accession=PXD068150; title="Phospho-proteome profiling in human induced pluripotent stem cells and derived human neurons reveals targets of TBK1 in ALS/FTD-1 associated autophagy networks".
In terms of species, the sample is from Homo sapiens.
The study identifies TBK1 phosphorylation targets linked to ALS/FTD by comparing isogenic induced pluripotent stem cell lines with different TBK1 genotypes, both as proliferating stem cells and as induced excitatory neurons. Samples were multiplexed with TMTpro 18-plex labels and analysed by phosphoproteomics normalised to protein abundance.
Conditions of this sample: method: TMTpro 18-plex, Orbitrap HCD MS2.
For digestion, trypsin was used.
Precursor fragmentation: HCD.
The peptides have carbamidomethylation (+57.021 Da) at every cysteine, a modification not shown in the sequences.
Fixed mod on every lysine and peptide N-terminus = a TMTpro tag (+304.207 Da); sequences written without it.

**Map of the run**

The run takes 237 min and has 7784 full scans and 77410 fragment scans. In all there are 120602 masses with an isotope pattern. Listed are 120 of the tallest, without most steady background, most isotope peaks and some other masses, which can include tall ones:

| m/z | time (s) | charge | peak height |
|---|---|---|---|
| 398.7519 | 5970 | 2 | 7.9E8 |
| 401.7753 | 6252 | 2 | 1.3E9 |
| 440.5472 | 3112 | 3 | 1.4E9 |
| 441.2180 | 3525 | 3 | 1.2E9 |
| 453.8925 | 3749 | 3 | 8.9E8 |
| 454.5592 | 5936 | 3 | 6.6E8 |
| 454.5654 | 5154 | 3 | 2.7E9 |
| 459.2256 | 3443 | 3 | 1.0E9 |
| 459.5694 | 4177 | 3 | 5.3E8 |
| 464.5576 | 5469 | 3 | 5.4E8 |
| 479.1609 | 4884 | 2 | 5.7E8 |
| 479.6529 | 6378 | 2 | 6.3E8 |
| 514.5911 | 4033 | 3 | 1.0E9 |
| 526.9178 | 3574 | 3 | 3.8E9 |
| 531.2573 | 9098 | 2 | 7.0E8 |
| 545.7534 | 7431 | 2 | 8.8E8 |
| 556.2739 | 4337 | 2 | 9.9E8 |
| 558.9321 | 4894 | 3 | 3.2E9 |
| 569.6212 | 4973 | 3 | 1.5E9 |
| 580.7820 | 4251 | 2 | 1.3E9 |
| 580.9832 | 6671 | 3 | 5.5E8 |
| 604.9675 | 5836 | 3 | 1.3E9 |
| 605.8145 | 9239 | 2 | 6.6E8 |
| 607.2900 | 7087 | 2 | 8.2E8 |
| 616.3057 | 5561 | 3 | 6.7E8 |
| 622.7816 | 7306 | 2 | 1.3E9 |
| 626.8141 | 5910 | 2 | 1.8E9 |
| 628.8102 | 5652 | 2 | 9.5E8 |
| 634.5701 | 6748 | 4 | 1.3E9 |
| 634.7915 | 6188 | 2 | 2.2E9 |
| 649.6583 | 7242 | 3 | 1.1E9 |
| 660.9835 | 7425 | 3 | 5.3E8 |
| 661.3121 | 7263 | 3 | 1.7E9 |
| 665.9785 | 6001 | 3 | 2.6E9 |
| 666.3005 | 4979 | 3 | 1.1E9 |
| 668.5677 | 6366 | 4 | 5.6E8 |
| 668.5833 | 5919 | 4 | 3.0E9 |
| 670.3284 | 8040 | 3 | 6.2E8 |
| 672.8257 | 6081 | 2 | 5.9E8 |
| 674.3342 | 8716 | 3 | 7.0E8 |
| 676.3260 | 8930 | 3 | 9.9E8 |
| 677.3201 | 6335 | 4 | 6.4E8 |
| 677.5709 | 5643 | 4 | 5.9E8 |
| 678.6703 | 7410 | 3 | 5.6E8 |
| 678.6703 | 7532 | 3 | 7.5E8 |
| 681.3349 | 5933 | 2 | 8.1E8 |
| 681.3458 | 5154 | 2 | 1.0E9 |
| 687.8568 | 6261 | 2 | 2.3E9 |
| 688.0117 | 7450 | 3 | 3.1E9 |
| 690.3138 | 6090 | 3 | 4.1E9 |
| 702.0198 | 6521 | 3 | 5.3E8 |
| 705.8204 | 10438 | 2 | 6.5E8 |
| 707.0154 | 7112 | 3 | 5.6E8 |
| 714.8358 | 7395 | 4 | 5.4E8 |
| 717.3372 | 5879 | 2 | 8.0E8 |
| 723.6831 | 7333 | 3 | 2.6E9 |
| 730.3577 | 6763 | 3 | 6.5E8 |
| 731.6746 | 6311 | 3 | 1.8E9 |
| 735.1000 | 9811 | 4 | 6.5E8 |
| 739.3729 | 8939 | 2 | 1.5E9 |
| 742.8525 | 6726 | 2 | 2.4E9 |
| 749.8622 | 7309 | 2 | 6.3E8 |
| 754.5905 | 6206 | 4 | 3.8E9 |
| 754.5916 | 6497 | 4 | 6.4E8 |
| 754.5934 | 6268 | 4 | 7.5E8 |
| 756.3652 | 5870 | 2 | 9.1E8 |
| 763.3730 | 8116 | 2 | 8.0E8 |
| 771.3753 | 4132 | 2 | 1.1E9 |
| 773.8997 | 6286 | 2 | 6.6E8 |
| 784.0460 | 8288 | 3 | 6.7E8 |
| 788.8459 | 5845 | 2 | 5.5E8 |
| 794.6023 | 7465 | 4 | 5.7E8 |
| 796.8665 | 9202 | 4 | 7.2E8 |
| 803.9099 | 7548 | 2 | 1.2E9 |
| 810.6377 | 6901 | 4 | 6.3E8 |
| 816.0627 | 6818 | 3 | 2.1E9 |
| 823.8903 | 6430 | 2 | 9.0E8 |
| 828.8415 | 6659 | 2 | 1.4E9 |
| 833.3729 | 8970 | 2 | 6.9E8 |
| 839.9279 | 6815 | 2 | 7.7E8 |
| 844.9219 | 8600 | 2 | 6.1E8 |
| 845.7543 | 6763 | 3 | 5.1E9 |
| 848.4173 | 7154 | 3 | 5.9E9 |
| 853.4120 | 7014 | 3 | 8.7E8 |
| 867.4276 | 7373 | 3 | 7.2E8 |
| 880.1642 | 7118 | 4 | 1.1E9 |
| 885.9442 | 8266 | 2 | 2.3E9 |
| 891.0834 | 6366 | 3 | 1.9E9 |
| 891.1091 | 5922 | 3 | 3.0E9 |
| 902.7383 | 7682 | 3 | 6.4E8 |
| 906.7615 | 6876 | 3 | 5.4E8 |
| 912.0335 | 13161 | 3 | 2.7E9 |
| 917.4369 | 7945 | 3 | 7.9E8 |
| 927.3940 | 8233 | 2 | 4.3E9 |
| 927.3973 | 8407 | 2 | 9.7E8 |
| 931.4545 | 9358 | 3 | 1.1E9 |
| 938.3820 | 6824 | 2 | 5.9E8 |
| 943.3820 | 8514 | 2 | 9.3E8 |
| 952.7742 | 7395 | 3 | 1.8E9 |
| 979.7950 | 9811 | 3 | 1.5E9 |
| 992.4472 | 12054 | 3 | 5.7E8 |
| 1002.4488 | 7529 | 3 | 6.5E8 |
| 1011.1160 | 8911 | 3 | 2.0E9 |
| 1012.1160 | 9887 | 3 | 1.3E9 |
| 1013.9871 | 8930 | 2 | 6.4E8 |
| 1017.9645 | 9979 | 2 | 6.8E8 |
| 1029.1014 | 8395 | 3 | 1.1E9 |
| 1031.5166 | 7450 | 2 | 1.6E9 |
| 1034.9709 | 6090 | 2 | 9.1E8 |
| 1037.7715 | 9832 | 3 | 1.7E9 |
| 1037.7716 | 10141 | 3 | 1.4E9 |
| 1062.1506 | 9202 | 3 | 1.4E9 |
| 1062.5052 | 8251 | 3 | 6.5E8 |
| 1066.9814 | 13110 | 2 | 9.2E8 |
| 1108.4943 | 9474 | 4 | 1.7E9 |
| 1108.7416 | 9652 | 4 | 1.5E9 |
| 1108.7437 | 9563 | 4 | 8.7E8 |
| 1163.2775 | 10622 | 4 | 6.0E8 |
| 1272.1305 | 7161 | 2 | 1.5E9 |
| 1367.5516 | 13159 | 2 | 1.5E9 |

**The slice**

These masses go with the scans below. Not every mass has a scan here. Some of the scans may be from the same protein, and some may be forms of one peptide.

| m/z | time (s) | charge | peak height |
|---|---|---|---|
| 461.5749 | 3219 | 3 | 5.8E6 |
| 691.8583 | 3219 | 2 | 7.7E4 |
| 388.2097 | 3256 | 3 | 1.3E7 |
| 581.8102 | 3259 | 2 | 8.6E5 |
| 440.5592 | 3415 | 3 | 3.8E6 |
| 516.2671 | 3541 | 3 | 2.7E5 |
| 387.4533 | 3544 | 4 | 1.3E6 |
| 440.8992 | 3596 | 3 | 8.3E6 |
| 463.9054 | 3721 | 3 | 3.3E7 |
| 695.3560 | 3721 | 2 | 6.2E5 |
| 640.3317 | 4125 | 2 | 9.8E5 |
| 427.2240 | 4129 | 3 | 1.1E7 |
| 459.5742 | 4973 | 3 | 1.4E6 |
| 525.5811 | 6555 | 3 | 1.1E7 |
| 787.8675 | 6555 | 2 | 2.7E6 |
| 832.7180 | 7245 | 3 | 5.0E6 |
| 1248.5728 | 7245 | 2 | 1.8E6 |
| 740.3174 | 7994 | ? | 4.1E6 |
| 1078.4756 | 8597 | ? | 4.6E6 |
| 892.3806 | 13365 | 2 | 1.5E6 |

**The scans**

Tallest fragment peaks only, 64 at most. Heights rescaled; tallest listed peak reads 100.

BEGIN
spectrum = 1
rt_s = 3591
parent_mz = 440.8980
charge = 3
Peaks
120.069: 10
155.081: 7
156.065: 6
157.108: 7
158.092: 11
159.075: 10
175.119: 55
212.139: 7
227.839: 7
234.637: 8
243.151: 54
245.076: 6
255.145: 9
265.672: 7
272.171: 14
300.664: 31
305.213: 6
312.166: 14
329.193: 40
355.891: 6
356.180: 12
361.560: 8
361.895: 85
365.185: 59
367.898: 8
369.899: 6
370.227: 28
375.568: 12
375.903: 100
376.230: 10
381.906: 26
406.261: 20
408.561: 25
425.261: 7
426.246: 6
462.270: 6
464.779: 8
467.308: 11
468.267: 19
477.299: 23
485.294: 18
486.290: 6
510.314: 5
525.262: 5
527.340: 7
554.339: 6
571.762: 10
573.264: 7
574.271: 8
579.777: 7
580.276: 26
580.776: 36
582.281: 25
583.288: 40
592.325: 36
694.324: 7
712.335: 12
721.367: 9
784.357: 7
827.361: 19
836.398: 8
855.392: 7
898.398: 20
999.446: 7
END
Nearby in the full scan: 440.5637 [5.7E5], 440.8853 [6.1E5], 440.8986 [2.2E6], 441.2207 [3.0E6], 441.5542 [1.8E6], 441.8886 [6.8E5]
Peptide: TADEDRGPR
How sure: 99%
Source protein: Eukaryotic translation initiation factor 3 subunit A (EIF3A, Q14152)
Ion assignments:
* 365.19 = y6 2+
* 175.12 = y1
* 243.15 = y4 2+
* 583.29 = y5-NH3
* 329.19 = y3
* 592.33 = b3
* 300.66 = y5 2+
* 477.30 = b2
* 406.26 = b1
* 898.40 = y8-NH3
* 468.27 = y4-NH3
* 827.36 = y7-NH3
* 485.29 = y4
* 312.17 = y3-NH3
* 272.17 = y2
* 356.18 = y6-H2O 2+
* 712.34 = y6-NH3
* 158.09 = y1-NH3
* 255.15 = y2-NH3
* 721.37 = b4
* 836.40 = b5
* 234.64 = y4-NH3 2+
* 155.08 = internal-GP
* 157.11 = y1-H2O
* 245.08 = internal-DE
* 305.21 = tag ion
* 525.26 = b7 2+

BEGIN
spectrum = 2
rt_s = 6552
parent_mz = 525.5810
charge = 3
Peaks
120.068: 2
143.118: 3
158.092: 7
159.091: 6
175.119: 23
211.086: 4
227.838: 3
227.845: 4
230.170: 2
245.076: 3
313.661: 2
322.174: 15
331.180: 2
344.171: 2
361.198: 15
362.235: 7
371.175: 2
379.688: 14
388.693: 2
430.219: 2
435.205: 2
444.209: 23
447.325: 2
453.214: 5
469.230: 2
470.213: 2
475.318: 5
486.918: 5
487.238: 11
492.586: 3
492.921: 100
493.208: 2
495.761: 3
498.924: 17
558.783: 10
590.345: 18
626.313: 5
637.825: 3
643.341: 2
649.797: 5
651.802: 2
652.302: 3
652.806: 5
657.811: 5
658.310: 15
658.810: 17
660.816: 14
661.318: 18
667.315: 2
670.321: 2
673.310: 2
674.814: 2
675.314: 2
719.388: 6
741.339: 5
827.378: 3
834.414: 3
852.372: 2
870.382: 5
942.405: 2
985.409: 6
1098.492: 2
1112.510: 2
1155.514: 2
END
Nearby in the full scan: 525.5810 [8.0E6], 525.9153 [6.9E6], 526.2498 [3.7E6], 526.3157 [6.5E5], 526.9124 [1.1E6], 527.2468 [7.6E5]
Peptide: GLDEDRGS(+79.97)WR
How sure: 99%
Source protein: Eukaryotic translation initiation factor 3 subunit A (EIF3A, Q14152)
Ion assignments:
* 492.92 = precursor-H3PO4 3+
* 175.12 = y1
* 444.21 = y7-H3PO4 2+
* 590.35 = b3
* 322.17 = y5-H3PO4 2+
* 361.20 = y2
* 379.69 = y6-H3PO4 2+
* 487.24 = y4-H3PO4
* 558.78 = b8-H3PO4 2+
* 362.24 = b1
* 158.09 = y1-NH3
* 719.39 = b4
* 159.09 = imm(W)
* 475.32 = b2
* 834.41 = b5
* 495.76 = b6 2+
* 245.08 = internal-DE
* 344.17 = y2-NH3
* 430.22 = y3-H3PO4
* 447.33 = a2
* 643.34 = y5-H3PO4

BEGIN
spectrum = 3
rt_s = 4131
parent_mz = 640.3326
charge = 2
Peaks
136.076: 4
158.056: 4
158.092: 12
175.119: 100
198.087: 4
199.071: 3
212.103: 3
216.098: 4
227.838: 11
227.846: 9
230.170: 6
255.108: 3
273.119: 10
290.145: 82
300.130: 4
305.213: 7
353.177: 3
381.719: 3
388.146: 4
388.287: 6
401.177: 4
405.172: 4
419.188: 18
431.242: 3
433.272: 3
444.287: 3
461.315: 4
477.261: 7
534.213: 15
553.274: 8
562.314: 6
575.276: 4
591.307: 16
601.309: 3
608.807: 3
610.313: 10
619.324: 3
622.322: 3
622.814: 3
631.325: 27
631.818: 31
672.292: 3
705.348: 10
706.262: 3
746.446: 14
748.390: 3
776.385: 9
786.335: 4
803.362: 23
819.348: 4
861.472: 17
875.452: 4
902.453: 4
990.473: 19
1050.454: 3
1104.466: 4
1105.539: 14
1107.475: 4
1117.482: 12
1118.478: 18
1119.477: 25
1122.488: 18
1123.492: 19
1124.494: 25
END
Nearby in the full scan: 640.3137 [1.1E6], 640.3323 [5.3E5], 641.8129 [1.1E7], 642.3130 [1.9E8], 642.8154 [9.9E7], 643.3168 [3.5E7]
Peptide: RLGDDEDR
How sure: 99%
Source protein: Eukaryotic translation initiation factor 3 subunit A (EIF3A, Q14152)
Ion assignments:
* 175.12 = y1
* 290.15 = y2
* 631.82 = precursor-NH3 2+
* 631.33 = precursor-H2O 2+
* 419.19 = y3
* 861.47 = b5
* 534.21 = y4
* 746.45 = b4
* 1105.54 = b7
* 158.09 = y1-NH3
* 273.12 = y2-NH3
* 553.27 = b7 2+
* 305.21 = tag ion
* 401.18 = y3-H2O
* 461.32 = b1
* 819.35 = y7
* 706.26 = y6
* 431.24 = b5 2+

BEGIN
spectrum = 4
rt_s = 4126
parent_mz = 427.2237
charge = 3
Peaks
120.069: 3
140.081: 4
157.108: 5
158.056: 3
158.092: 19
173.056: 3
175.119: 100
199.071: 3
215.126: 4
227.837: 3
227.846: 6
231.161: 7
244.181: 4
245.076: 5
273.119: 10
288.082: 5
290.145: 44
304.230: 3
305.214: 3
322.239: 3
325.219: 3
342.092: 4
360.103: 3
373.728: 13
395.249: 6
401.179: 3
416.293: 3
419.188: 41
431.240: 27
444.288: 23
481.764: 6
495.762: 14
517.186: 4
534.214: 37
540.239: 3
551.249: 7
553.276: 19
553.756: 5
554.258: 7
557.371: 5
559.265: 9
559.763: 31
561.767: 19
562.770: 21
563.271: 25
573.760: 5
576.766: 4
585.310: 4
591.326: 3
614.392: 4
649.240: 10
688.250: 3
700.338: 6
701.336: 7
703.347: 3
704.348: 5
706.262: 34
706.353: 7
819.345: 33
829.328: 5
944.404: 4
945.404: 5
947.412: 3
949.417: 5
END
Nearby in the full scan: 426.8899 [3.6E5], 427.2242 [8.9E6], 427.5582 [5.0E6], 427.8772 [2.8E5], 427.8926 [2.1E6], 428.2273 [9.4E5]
Same neutral mass as scan 3, in a different charge state and at about the same time. The peaks in common include that scan's b5 2+, b7 2+, y1, y2, y3, y4, y6 and y7.
Peptide: RLGDDEDR
How sure: 99%
Source protein: Eukaryotic translation initiation factor 3 subunit A (EIF3A, Q14152)
Ion assignments:
* 175.12 = y1
* 290.15 = y2
* 419.19 = y3
* 534.21 = y4
* 706.26 = y6
* 819.35 = y7
* 431.24 = b5 2+
* 158.09 = y1-NH3
* 553.28 = b7 2+
* 495.76 = b6 2+
* 373.73 = b4 2+
* 649.24 = y5
* 273.12 = y2-NH3
* 231.16 = b1 2+
* 245.08 = internal-DE
* 557.37 = b2-NH3
* 288.08 = internal-GDD
* 157.11 = y1-H2O
* 614.39 = b3-NH3
* 517.19 = y4-NH3
* 342.09 = internal-DDE-H2O
* 305.21 = tag ion
* 173.06 = internal-GD
* 688.25 = y6-H2O
* 360.10 = internal-DDE
* 401.18 = y3-H2O

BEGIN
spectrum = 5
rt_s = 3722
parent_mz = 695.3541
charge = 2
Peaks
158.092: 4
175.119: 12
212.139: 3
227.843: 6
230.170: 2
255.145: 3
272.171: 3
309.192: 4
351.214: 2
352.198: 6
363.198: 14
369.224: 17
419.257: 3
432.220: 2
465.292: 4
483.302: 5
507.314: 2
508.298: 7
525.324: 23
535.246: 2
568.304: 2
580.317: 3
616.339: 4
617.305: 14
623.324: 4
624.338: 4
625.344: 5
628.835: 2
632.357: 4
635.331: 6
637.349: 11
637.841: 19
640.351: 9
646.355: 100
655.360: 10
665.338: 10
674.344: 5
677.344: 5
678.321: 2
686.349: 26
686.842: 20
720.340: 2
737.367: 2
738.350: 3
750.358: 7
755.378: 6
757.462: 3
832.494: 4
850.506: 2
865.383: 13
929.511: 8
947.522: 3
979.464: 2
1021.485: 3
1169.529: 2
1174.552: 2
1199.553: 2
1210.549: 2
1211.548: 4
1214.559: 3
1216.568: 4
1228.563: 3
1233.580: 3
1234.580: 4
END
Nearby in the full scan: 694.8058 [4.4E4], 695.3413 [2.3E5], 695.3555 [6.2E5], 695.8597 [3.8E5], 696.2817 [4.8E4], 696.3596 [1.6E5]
Peptide: NTDDDRPPR
How sure: 99%
Source protein: Eukaryotic translation initiation factor 3 subunit A (EIF3A, Q14152)
Ion assignments:
* 686.35 = precursor-H2O 2+
* 525.32 = y4
* 686.84 = precursor-NH3 2+
* 369.22 = y3
* 865.38 = b5
* 175.12 = y1
* 640.35 = y5
* 750.36 = b4
* 508.30 = y4-NH3
* 635.33 = b3
* 755.38 = y6
* 352.20 = y3-NH3
* 623.32 = y5-NH3
* 158.09 = y1-NH3
* 738.35 = y6-NH3
* 272.17 = y2
* 419.26 = b1
* 255.15 = y2-NH3
* 1021.49 = b6
* 737.37 = y6-H2O
* 507.31 = y4-H2O
* 351.21 = y3-H2O

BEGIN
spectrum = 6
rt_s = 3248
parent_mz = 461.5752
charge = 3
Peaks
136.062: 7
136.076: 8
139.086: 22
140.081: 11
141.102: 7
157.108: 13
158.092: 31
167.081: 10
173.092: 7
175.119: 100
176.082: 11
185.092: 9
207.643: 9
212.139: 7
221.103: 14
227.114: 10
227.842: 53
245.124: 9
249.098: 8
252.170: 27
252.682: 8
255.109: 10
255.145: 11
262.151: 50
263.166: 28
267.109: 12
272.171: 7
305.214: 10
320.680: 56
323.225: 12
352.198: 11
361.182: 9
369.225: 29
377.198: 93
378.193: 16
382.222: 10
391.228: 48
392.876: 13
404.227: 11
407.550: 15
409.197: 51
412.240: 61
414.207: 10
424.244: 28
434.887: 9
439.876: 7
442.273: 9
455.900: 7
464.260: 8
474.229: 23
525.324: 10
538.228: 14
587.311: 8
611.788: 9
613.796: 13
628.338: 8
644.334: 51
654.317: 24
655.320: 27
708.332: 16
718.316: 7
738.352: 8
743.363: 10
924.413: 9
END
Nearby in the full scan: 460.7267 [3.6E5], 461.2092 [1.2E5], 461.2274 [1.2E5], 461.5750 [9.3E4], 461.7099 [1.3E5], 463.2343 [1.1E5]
Peptide: HADDDRPPR
How sure: 99%
Source protein: Eukaryotic translation initiation factor 3 subunit A (EIF3A, Q14152)
Ion assignments:
* 175.12 = y1
* 320.68 = y5 2+
* 158.09 = y1-NH3
* 369.23 = y3
* 263.17 = y4 2+
* 378.19 = y6 2+
* 157.11 = y1-H2O
* 255.15 = y2-NH3
* 352.20 = y3-NH3
* 743.36 = b4
* 305.21 = tag ion
* 525.32 = y4
* 442.27 = b1
* 924.41 = y8-NH3
* 738.35 = y6-NH3
* 628.34 = b3
* 272.17 = y2
* 455.90 = precursor-NH3 3+

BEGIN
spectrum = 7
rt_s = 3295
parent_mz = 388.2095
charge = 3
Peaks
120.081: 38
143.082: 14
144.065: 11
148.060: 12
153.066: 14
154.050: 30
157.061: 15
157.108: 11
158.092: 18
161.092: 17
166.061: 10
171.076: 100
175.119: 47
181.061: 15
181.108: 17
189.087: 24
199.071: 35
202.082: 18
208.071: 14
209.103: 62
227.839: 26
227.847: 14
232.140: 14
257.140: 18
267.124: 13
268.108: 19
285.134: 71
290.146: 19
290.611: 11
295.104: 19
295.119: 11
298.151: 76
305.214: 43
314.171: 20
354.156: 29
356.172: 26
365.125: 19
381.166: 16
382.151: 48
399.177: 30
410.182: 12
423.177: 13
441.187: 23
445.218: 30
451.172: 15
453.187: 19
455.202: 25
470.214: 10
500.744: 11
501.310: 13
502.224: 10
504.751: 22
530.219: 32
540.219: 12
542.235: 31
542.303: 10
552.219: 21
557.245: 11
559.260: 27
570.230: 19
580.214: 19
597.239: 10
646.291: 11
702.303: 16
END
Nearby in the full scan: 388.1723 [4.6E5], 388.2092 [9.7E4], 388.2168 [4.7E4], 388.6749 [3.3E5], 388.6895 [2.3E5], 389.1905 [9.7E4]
Peptide: RGPEEDR
How sure: 90%
Source protein: Eukaryotic translation initiation factor 3 subunit A (EIF3A, Q14152)
Ion assignments:
* 175.12 = y1
* 305.21 = tag ion
* 530.22 = y4-H2O
* 290.15 = y2
* 158.09 = y1-NH3
* 702.30 = y6
* 501.31 = b2-NH3
* 157.11 = y1-H2O

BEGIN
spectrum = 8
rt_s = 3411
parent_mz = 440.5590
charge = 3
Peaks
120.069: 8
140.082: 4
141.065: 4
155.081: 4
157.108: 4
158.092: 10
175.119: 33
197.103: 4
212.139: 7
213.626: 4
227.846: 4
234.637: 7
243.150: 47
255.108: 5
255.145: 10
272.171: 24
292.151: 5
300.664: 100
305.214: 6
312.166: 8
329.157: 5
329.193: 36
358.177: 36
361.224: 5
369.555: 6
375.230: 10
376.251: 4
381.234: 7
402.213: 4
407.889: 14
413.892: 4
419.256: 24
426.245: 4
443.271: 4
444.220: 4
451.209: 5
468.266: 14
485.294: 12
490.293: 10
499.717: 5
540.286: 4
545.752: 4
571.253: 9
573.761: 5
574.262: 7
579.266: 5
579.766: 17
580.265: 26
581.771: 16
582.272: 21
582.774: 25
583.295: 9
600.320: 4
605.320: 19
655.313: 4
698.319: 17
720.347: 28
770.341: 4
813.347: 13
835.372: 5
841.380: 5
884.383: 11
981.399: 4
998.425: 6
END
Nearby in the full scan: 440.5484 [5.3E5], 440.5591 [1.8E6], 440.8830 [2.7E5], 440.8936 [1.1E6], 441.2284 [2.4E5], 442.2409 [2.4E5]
Peptide: NADDDRGPR
How sure: 99%
Source protein: Eukaryotic translation initiation factor 3 subunit A (EIF3A, Q14152)
Ion assignments:
* 300.66 = y5 2+
* 243.15 = y4 2+
* 329.19 = y3
* 358.18 = y6 2+
* 175.12 = y1
* 720.35 = b4
* 272.17 = y2
* 419.26 = b1
* 605.32 = b3
* 698.32 = y6-NH3
* 468.27 = y4-NH3
* 813.35 = y7-NH3
* 485.29 = y4
* 884.38 = y8-NH3
* 158.09 = y1-NH3
* 490.29 = b2
* 255.15 = y2-NH3
* 583.30 = y5-NH3
* 312.17 = y3-NH3
* 234.64 = y4-NH3 2+
* 305.21 = tag ion
* 329.16 = internal-DRG
* 835.37 = b5
* 292.15 = y5-NH3 2+
* 451.21 = y8 2+
* 155.08 = internal-GP
* 600.32 = y5
* 157.11 = y1-H2O

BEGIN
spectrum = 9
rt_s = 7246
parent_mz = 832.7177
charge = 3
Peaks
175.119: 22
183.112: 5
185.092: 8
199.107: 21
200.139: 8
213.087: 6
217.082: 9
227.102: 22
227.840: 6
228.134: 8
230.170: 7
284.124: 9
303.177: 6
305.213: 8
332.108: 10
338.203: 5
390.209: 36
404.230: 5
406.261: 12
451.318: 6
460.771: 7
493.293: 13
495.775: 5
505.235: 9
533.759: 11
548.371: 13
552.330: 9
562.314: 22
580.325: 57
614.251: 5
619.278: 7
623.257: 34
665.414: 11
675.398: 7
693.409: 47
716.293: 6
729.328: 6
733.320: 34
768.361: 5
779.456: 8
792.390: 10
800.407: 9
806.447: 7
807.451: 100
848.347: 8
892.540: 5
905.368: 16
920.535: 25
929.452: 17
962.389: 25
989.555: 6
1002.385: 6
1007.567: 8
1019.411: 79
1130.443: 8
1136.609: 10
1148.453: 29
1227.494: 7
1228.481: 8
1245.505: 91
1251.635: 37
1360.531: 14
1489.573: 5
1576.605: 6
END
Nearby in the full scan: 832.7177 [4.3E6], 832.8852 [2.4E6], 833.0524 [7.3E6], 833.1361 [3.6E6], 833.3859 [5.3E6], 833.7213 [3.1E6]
Peptide: TSSLNLSEDPEGGGDNNDSQR
How sure: 99%
Source protein: Roquin-1 (RC3H1, Q5TC82)
Ion assignments:
* 807.45 = b5
* 1245.51 = y12
* 1019.41 = y10
* 580.33 = b3
* 693.41 = b4
* 1251.64 = b9
* 390.21 = y3
* 623.26 = y12 2+
* 733.32 = y6
* 1148.45 = y11
* 920.54 = b6
* 962.39 = y9
* 175.12 = y1
* 227.10 = internal-PE
* 562.31 = b3-H2O
* 199.11 = internal-PE-CO
* 905.37 = y8
* 1360.53 = y13
* 493.29 = b2
* 406.26 = b1
* 665.41 = a4
* 332.11 = internal-SED
* 1136.61 = b8
* 217.08 = internal-SE
* 552.33 = a3
* 284.12 = internal-PEG
* 505.24 = y4
* 1130.44 = y11-H2O
* 779.46 = a5
* 305.21 = tag ion
* 1228.48 = y12-NH3
* 228.13 = internal-LN
* 1007.57 = b7
* 185.09 = internal-DP-CO
* 848.35 = y7
* 200.14 = internal-LN-CO
* 619.28 = y5
* 675.40 = b4-H2O
* 1227.49 = y12-H2O
* 1576.61 = y15
* 716.29 = y6-NH3
* 989.56 = b7-H2O
* 213.09 = internal-DP
* 1002.39 = y10-NH3
* 303.18 = y2
* 1489.57 = y14
* 892.54 = a6
* 614.25 = y12-H2O 2+

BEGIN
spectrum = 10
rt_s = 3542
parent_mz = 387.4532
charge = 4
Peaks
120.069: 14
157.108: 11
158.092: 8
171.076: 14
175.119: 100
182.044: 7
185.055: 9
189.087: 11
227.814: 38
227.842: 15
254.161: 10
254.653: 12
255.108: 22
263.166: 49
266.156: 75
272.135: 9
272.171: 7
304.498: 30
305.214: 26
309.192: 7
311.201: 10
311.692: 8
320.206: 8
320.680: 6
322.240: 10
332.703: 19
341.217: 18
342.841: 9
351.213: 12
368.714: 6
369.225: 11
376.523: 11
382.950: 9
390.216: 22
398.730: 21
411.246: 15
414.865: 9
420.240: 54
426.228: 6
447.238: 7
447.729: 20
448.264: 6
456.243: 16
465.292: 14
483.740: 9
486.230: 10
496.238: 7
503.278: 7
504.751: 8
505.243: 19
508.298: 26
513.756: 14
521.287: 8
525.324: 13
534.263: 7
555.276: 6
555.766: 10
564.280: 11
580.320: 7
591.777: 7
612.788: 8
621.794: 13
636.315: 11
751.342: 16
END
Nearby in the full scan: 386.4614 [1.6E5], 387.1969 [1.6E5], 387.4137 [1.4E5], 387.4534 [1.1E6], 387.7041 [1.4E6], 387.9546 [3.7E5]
Peptide: N(+0.98)TDDDRPPRR
How sure: 99%
Source protein: Eukaryotic translation initiation factor 3 subunit A (EIF3A, Q14152)
Ion assignments:
* 175.12 = y1
* 266.16 = y6 3+
* 420.24 = b1
* 263.17 = y4 2+
* 227.81 = y5 3+
* 304.50 = y7 3+
* 305.21 = tag ion
* 508.30 = y4-NH3
* 390.22 = y6-NH3 2+
* 398.73 = y6 2+
* 447.73 = y7-NH3 2+
* 332.70 = y5-NH3 2+
* 505.24 = y8-NH3 2+
* 341.22 = y5 2+
* 751.34 = b4
* 456.24 = y7 2+
* 411.25 = y3-NH3
* 513.76 = y8 2+
* 525.32 = y4
* 351.21 = internal-RPP
* 254.65 = y4-NH3 2+
* 376.52 = y9 3+
* 636.32 = b3
* 564.28 = y9 2+
* 157.11 = y1-H2O
* 254.16 = internal-RP
* 555.77 = y9-NH3 2+
* 272.14 = internal-DR
* 382.95 = precursor-H2O 4+
* 342.84 = y8 3+
* 521.29 = b2
* 158.09 = y1-NH3
* 504.75 = y8-H2O 2+
* 503.28 = b2-H2O
* 447.24 = y7-H2O 2+
* 555.28 = y9-H2O 2+

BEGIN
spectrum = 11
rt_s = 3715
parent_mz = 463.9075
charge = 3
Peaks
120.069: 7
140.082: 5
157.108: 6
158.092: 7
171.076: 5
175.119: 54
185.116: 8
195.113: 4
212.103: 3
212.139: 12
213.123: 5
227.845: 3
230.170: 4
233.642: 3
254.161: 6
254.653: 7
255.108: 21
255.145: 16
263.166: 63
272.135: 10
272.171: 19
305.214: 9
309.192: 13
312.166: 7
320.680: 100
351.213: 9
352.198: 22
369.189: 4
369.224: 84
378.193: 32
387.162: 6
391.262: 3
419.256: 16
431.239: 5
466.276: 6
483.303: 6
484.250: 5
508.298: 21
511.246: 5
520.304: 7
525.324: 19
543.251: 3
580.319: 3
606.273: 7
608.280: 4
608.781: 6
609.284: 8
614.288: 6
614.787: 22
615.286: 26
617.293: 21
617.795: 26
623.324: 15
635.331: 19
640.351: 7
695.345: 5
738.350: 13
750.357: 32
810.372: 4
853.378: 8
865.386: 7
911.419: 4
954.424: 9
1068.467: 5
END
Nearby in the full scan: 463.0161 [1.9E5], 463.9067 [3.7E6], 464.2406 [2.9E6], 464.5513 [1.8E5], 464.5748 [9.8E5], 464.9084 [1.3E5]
Same neutral mass as scan 5, in a different charge state and at about the same time. Recurring here: that scan's b3, b4, b5, y1, y2, y3, y4 and y5.
Peptide: NTDDDRPPR
How sure: 99%
Source protein: Eukaryotic translation initiation factor 3 subunit A (EIF3A, Q14152)
Ion assignments:
* 320.68 = y5 2+
* 369.22 = y3
* 263.17 = y4 2+
* 175.12 = y1
* 378.19 = y6 2+
* 750.36 = b4
* 352.20 = y3-NH3
* 508.30 = y4-NH3
* 635.33 = b3
* 525.32 = y4
* 272.17 = y2
* 255.15 = y2-NH3
* 419.26 = b1
* 623.32 = y5-NH3
* 738.35 = y6-NH3
* 272.14 = internal-DR
* 351.21 = y3-H2O
* 954.42 = y8-NH3
* 305.21 = tag ion
* 853.38 = y7-NH3
* 185.12 = y3 2+
* 520.30 = b2
* 158.09 = y1-NH3
* 865.39 = b5
* 312.17 = y5-NH3 2+
* 640.35 = y5
* 254.65 = y4-NH3 2+
* 387.16 = internal-DDR
* 157.11 = y1-H2O
* 254.16 = y2-H2O
* 511.25 = b6 2+
* 369.19 = y6-H2O 2+
* 195.11 = internal-PP
* 391.26 = a1

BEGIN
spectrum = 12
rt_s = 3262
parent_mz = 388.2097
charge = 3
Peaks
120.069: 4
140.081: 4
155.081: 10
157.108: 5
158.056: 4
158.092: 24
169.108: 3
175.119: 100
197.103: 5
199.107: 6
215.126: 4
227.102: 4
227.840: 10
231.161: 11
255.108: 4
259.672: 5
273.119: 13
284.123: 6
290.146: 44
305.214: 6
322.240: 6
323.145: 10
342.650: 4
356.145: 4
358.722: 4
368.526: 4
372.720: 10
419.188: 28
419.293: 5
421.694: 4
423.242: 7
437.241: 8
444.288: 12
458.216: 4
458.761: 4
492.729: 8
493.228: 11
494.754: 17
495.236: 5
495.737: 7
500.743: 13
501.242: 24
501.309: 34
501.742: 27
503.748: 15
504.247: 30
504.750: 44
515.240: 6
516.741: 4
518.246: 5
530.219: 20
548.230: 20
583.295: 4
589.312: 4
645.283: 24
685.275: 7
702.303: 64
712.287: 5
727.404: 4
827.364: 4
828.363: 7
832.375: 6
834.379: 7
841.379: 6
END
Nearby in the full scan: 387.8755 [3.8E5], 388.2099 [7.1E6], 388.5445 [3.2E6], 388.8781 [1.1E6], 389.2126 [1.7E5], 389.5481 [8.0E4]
The same precursor as scan 7. Recurring here: scan 7's y1, y2 and y6.
Peptide: RGPEEDR
How sure: 99%
Source protein: Eukaryotic translation initiation factor 3 subunit A (EIF3A, Q14152)
Ion assignments:
* 175.12 = y1
* 702.30 = y6
* 290.15 = y2
* 501.31 = b2-NH3
* 419.19 = y3
* 158.09 = y1-NH3
* 645.28 = y5
* 530.22 = y4-H2O
* 548.23 = y4
* 494.75 = b6 2+
* 273.12 = y2-NH3
* 231.16 = b1 2+
* 372.72 = b4 2+
* 155.08 = internal-GP
* 323.15 = y5 2+
* 437.24 = b5 2+
* 685.28 = y6-NH3
* 305.21 = tag ion
* 284.12 = internal-GPE
* 199.11 = internal-PE-CO
* 157.11 = y1-H2O
* 259.67 = b2 2+
* 227.10 = internal-PE
* 356.15 = internal-PEE
* 727.40 = b4-NH3
* 342.65 = y6-H2O 2+

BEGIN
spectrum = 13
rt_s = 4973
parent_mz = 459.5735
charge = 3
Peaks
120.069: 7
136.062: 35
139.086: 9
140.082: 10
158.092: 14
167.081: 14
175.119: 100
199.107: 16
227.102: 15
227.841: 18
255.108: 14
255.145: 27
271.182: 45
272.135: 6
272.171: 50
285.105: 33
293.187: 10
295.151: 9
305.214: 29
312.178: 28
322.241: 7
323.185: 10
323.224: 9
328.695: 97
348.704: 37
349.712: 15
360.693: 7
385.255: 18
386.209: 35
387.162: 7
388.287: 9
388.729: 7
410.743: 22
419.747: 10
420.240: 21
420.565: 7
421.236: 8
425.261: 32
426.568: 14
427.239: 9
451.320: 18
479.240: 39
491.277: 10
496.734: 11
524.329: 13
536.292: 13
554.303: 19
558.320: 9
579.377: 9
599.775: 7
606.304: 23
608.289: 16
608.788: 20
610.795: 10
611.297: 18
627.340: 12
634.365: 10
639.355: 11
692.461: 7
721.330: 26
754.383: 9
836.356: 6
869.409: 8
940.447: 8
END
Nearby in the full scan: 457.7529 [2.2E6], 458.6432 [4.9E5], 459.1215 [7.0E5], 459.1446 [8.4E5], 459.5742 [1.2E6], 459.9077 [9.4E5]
Peptide: N(+0.98)ADDDRIPR
How sure: 99%
Source protein: Eukaryotic translation initiation factor 3 subunit A (EIF3A, Q14152)
Ion assignments:
* 175.12 = y1
* 328.70 = y5 2+
* 272.17 = y2
* 271.18 = y4 2+
* 479.24 = y8 2+
* 386.21 = y6 2+
* 305.21 = tag ion
* 255.15 = y2-NH3
* 721.33 = b4
* 606.30 = b3
* 420.24 = b1
* 385.26 = y3
* 158.09 = y1-NH3
* 524.33 = y4-NH3
* 496.73 = b6 2+
* 639.36 = y5-NH3
* 491.28 = b2
* 754.38 = y6-NH3
* 869.41 = y7-NH3
* 940.45 = y8-NH3
* 387.16 = internal-DDR
* 272.14 = internal-DR
* 836.36 = b5

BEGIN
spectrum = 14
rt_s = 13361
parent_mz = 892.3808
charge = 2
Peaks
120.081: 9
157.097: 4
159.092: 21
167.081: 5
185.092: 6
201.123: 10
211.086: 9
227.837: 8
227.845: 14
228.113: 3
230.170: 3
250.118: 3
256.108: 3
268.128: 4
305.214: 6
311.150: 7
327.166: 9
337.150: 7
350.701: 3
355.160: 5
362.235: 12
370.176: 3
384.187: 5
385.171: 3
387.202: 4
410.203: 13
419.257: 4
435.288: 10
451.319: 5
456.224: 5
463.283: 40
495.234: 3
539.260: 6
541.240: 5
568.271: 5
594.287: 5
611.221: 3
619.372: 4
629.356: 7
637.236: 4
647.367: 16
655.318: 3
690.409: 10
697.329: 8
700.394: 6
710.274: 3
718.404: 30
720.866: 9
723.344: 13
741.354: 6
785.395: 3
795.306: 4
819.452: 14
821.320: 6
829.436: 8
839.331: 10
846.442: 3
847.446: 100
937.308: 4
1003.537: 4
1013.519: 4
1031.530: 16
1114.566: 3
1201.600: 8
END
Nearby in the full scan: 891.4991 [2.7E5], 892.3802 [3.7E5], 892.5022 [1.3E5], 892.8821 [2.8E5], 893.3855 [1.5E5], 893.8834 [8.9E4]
Peptide: GTPSAEPSTS(+79.97)WS(+79.97)L
How sure: 75%
Close rivals: GTPSAEPST(+79.97)SWS(+79.97)L (20%)
Source protein: AT-rich interactive domain-containing protein 3B (ARID3B, Q8IVW6)
Ion assignments for the first candidate:
* 847.45 = b6
* 463.28 = b2
* 718.40 = b5
* 159.09 = imm(W)
* 647.37 = b4
* 1031.53 = b8
* 819.45 = a6
* 362.24 = b1
* 435.29 = a2
* 839.33 = y7-H3PO4
* 201.12 = y2-H3PO4
* 690.41 = a5
* 1201.60 = b10-H3PO4
* 829.44 = b6-H2O
* 629.36 = b4-H2O
* 185.09 = internal-PS
* 305.21 = tag ion
* 700.39 = b5-H2O
* 167.08 = internal-PS-H2O
* 387.20 = y3-H3PO4
* 937.31 = y7
* 1003.54 = a8
* 157.10 = internal-PS-CO
* 1013.52 = b8-H2O
* 619.37 = a4
* 385.17 = internal-PSAE
* 1114.57 = b9-H2O

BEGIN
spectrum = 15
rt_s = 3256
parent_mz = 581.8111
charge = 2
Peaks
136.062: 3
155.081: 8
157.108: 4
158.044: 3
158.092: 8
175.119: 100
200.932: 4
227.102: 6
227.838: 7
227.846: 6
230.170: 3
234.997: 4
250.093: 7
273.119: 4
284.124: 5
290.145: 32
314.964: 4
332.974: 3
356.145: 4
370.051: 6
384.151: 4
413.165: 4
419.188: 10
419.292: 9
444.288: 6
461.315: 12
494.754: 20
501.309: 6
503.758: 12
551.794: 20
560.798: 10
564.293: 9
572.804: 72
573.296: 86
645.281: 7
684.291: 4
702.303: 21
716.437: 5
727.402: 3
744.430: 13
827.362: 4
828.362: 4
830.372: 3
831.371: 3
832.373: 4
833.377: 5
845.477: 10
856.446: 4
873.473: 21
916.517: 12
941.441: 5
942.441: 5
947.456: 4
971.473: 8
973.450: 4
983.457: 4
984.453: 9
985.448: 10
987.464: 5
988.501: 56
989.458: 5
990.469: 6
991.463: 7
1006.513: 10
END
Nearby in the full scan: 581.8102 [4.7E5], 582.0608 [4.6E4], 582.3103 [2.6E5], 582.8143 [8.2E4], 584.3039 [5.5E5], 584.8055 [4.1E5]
Same neutral mass as scan 12, at another charge and at about the same time. Shared peaks include scan 12's b6 2+, y1, y2, y3, y5 and y6.
Peptide: RGPEEDR
How sure: 99%
Source protein: Eukaryotic translation initiation factor 3 subunit A (EIF3A, Q14152)
Ion assignments:
* 175.12 = y1
* 573.30 = precursor-NH3 2+
* 572.80 = precursor-H2O 2+
* 988.50 = b6
* 290.15 = y2
* 702.30 = y6
* 873.47 = b5
* 494.75 = b6 2+
* 744.43 = b4
* 461.32 = b1
* 845.48 = a5
* 419.19 = y3
* 155.08 = internal-GP
* 158.09 = y1-NH3
* 971.47 = b6-NH3
* 645.28 = y5
* 227.10 = internal-PE
* 501.31 = b2-NH3
* 284.12 = internal-GPE
* 716.44 = a4
* 273.12 = y2-NH3
* 856.45 = b5-NH3
* 157.11 = y1-H2O
* 413.17 = internal-GPEE
* 356.15 = internal-PEE
* 684.29 = y6-H2O
* 727.40 = b4-NH3

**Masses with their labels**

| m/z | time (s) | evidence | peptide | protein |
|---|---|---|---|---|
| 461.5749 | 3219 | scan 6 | HADDDRPPR | EIF3A |
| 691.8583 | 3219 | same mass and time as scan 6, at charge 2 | HADDDRPPR | EIF3A |
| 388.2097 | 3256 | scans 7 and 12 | RGPEEDR | EIF3A |
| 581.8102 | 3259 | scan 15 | RGPEEDR | EIF3A |
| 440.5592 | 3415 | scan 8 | NADDDRGPR | EIF3A |
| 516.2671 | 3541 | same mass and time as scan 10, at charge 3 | N(+0.98)TDDDRPPRR | EIF3A |
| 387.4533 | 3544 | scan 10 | N(+0.98)TDDDRPPRR | EIF3A |
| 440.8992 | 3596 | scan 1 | TADEDRGPR | EIF3A |
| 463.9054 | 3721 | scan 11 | NTDDDRPPR | EIF3A |
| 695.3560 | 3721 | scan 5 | NTDDDRPPR | EIF3A |
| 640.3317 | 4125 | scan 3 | RLGDDEDR | EIF3A |
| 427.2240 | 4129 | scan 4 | RLGDDEDR | EIF3A |
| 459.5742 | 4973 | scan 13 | N(+0.98)ADDDRIPR | EIF3A |
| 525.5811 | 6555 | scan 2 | GLDEDRGS(+79.97)WR | EIF3A |
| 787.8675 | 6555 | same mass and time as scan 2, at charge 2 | GLDEDRGS(+79.97)WR | EIF3A |
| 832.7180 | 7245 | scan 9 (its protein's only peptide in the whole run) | TSSLNLSEDPEGGGDNNDSQR | RC3H1 (rests on one peptide) |
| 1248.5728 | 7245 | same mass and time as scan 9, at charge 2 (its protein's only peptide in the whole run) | TSSLNLSEDPEGGGDNNDSQR | RC3H1 (rests on one peptide) |
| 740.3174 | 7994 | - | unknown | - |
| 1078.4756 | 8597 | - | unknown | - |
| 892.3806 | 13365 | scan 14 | GTPSAEPSTS(+79.97)WS(+79.97)L (site uncertain) | ARID3B |

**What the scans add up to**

- Scans 1, 2, 3, 4, 5, 6, 7, 8, 10, 11, 12, 13 and 15: 9 peptides of Eukaryotic translation initiation factor 3 subunit A (EIF3A, Q14152). These scans cover residues 939-946, 970-976, 991-1000, 1011-1019, 1021-1039, 1062-1070 and 1122-1130 of its 1382 residues.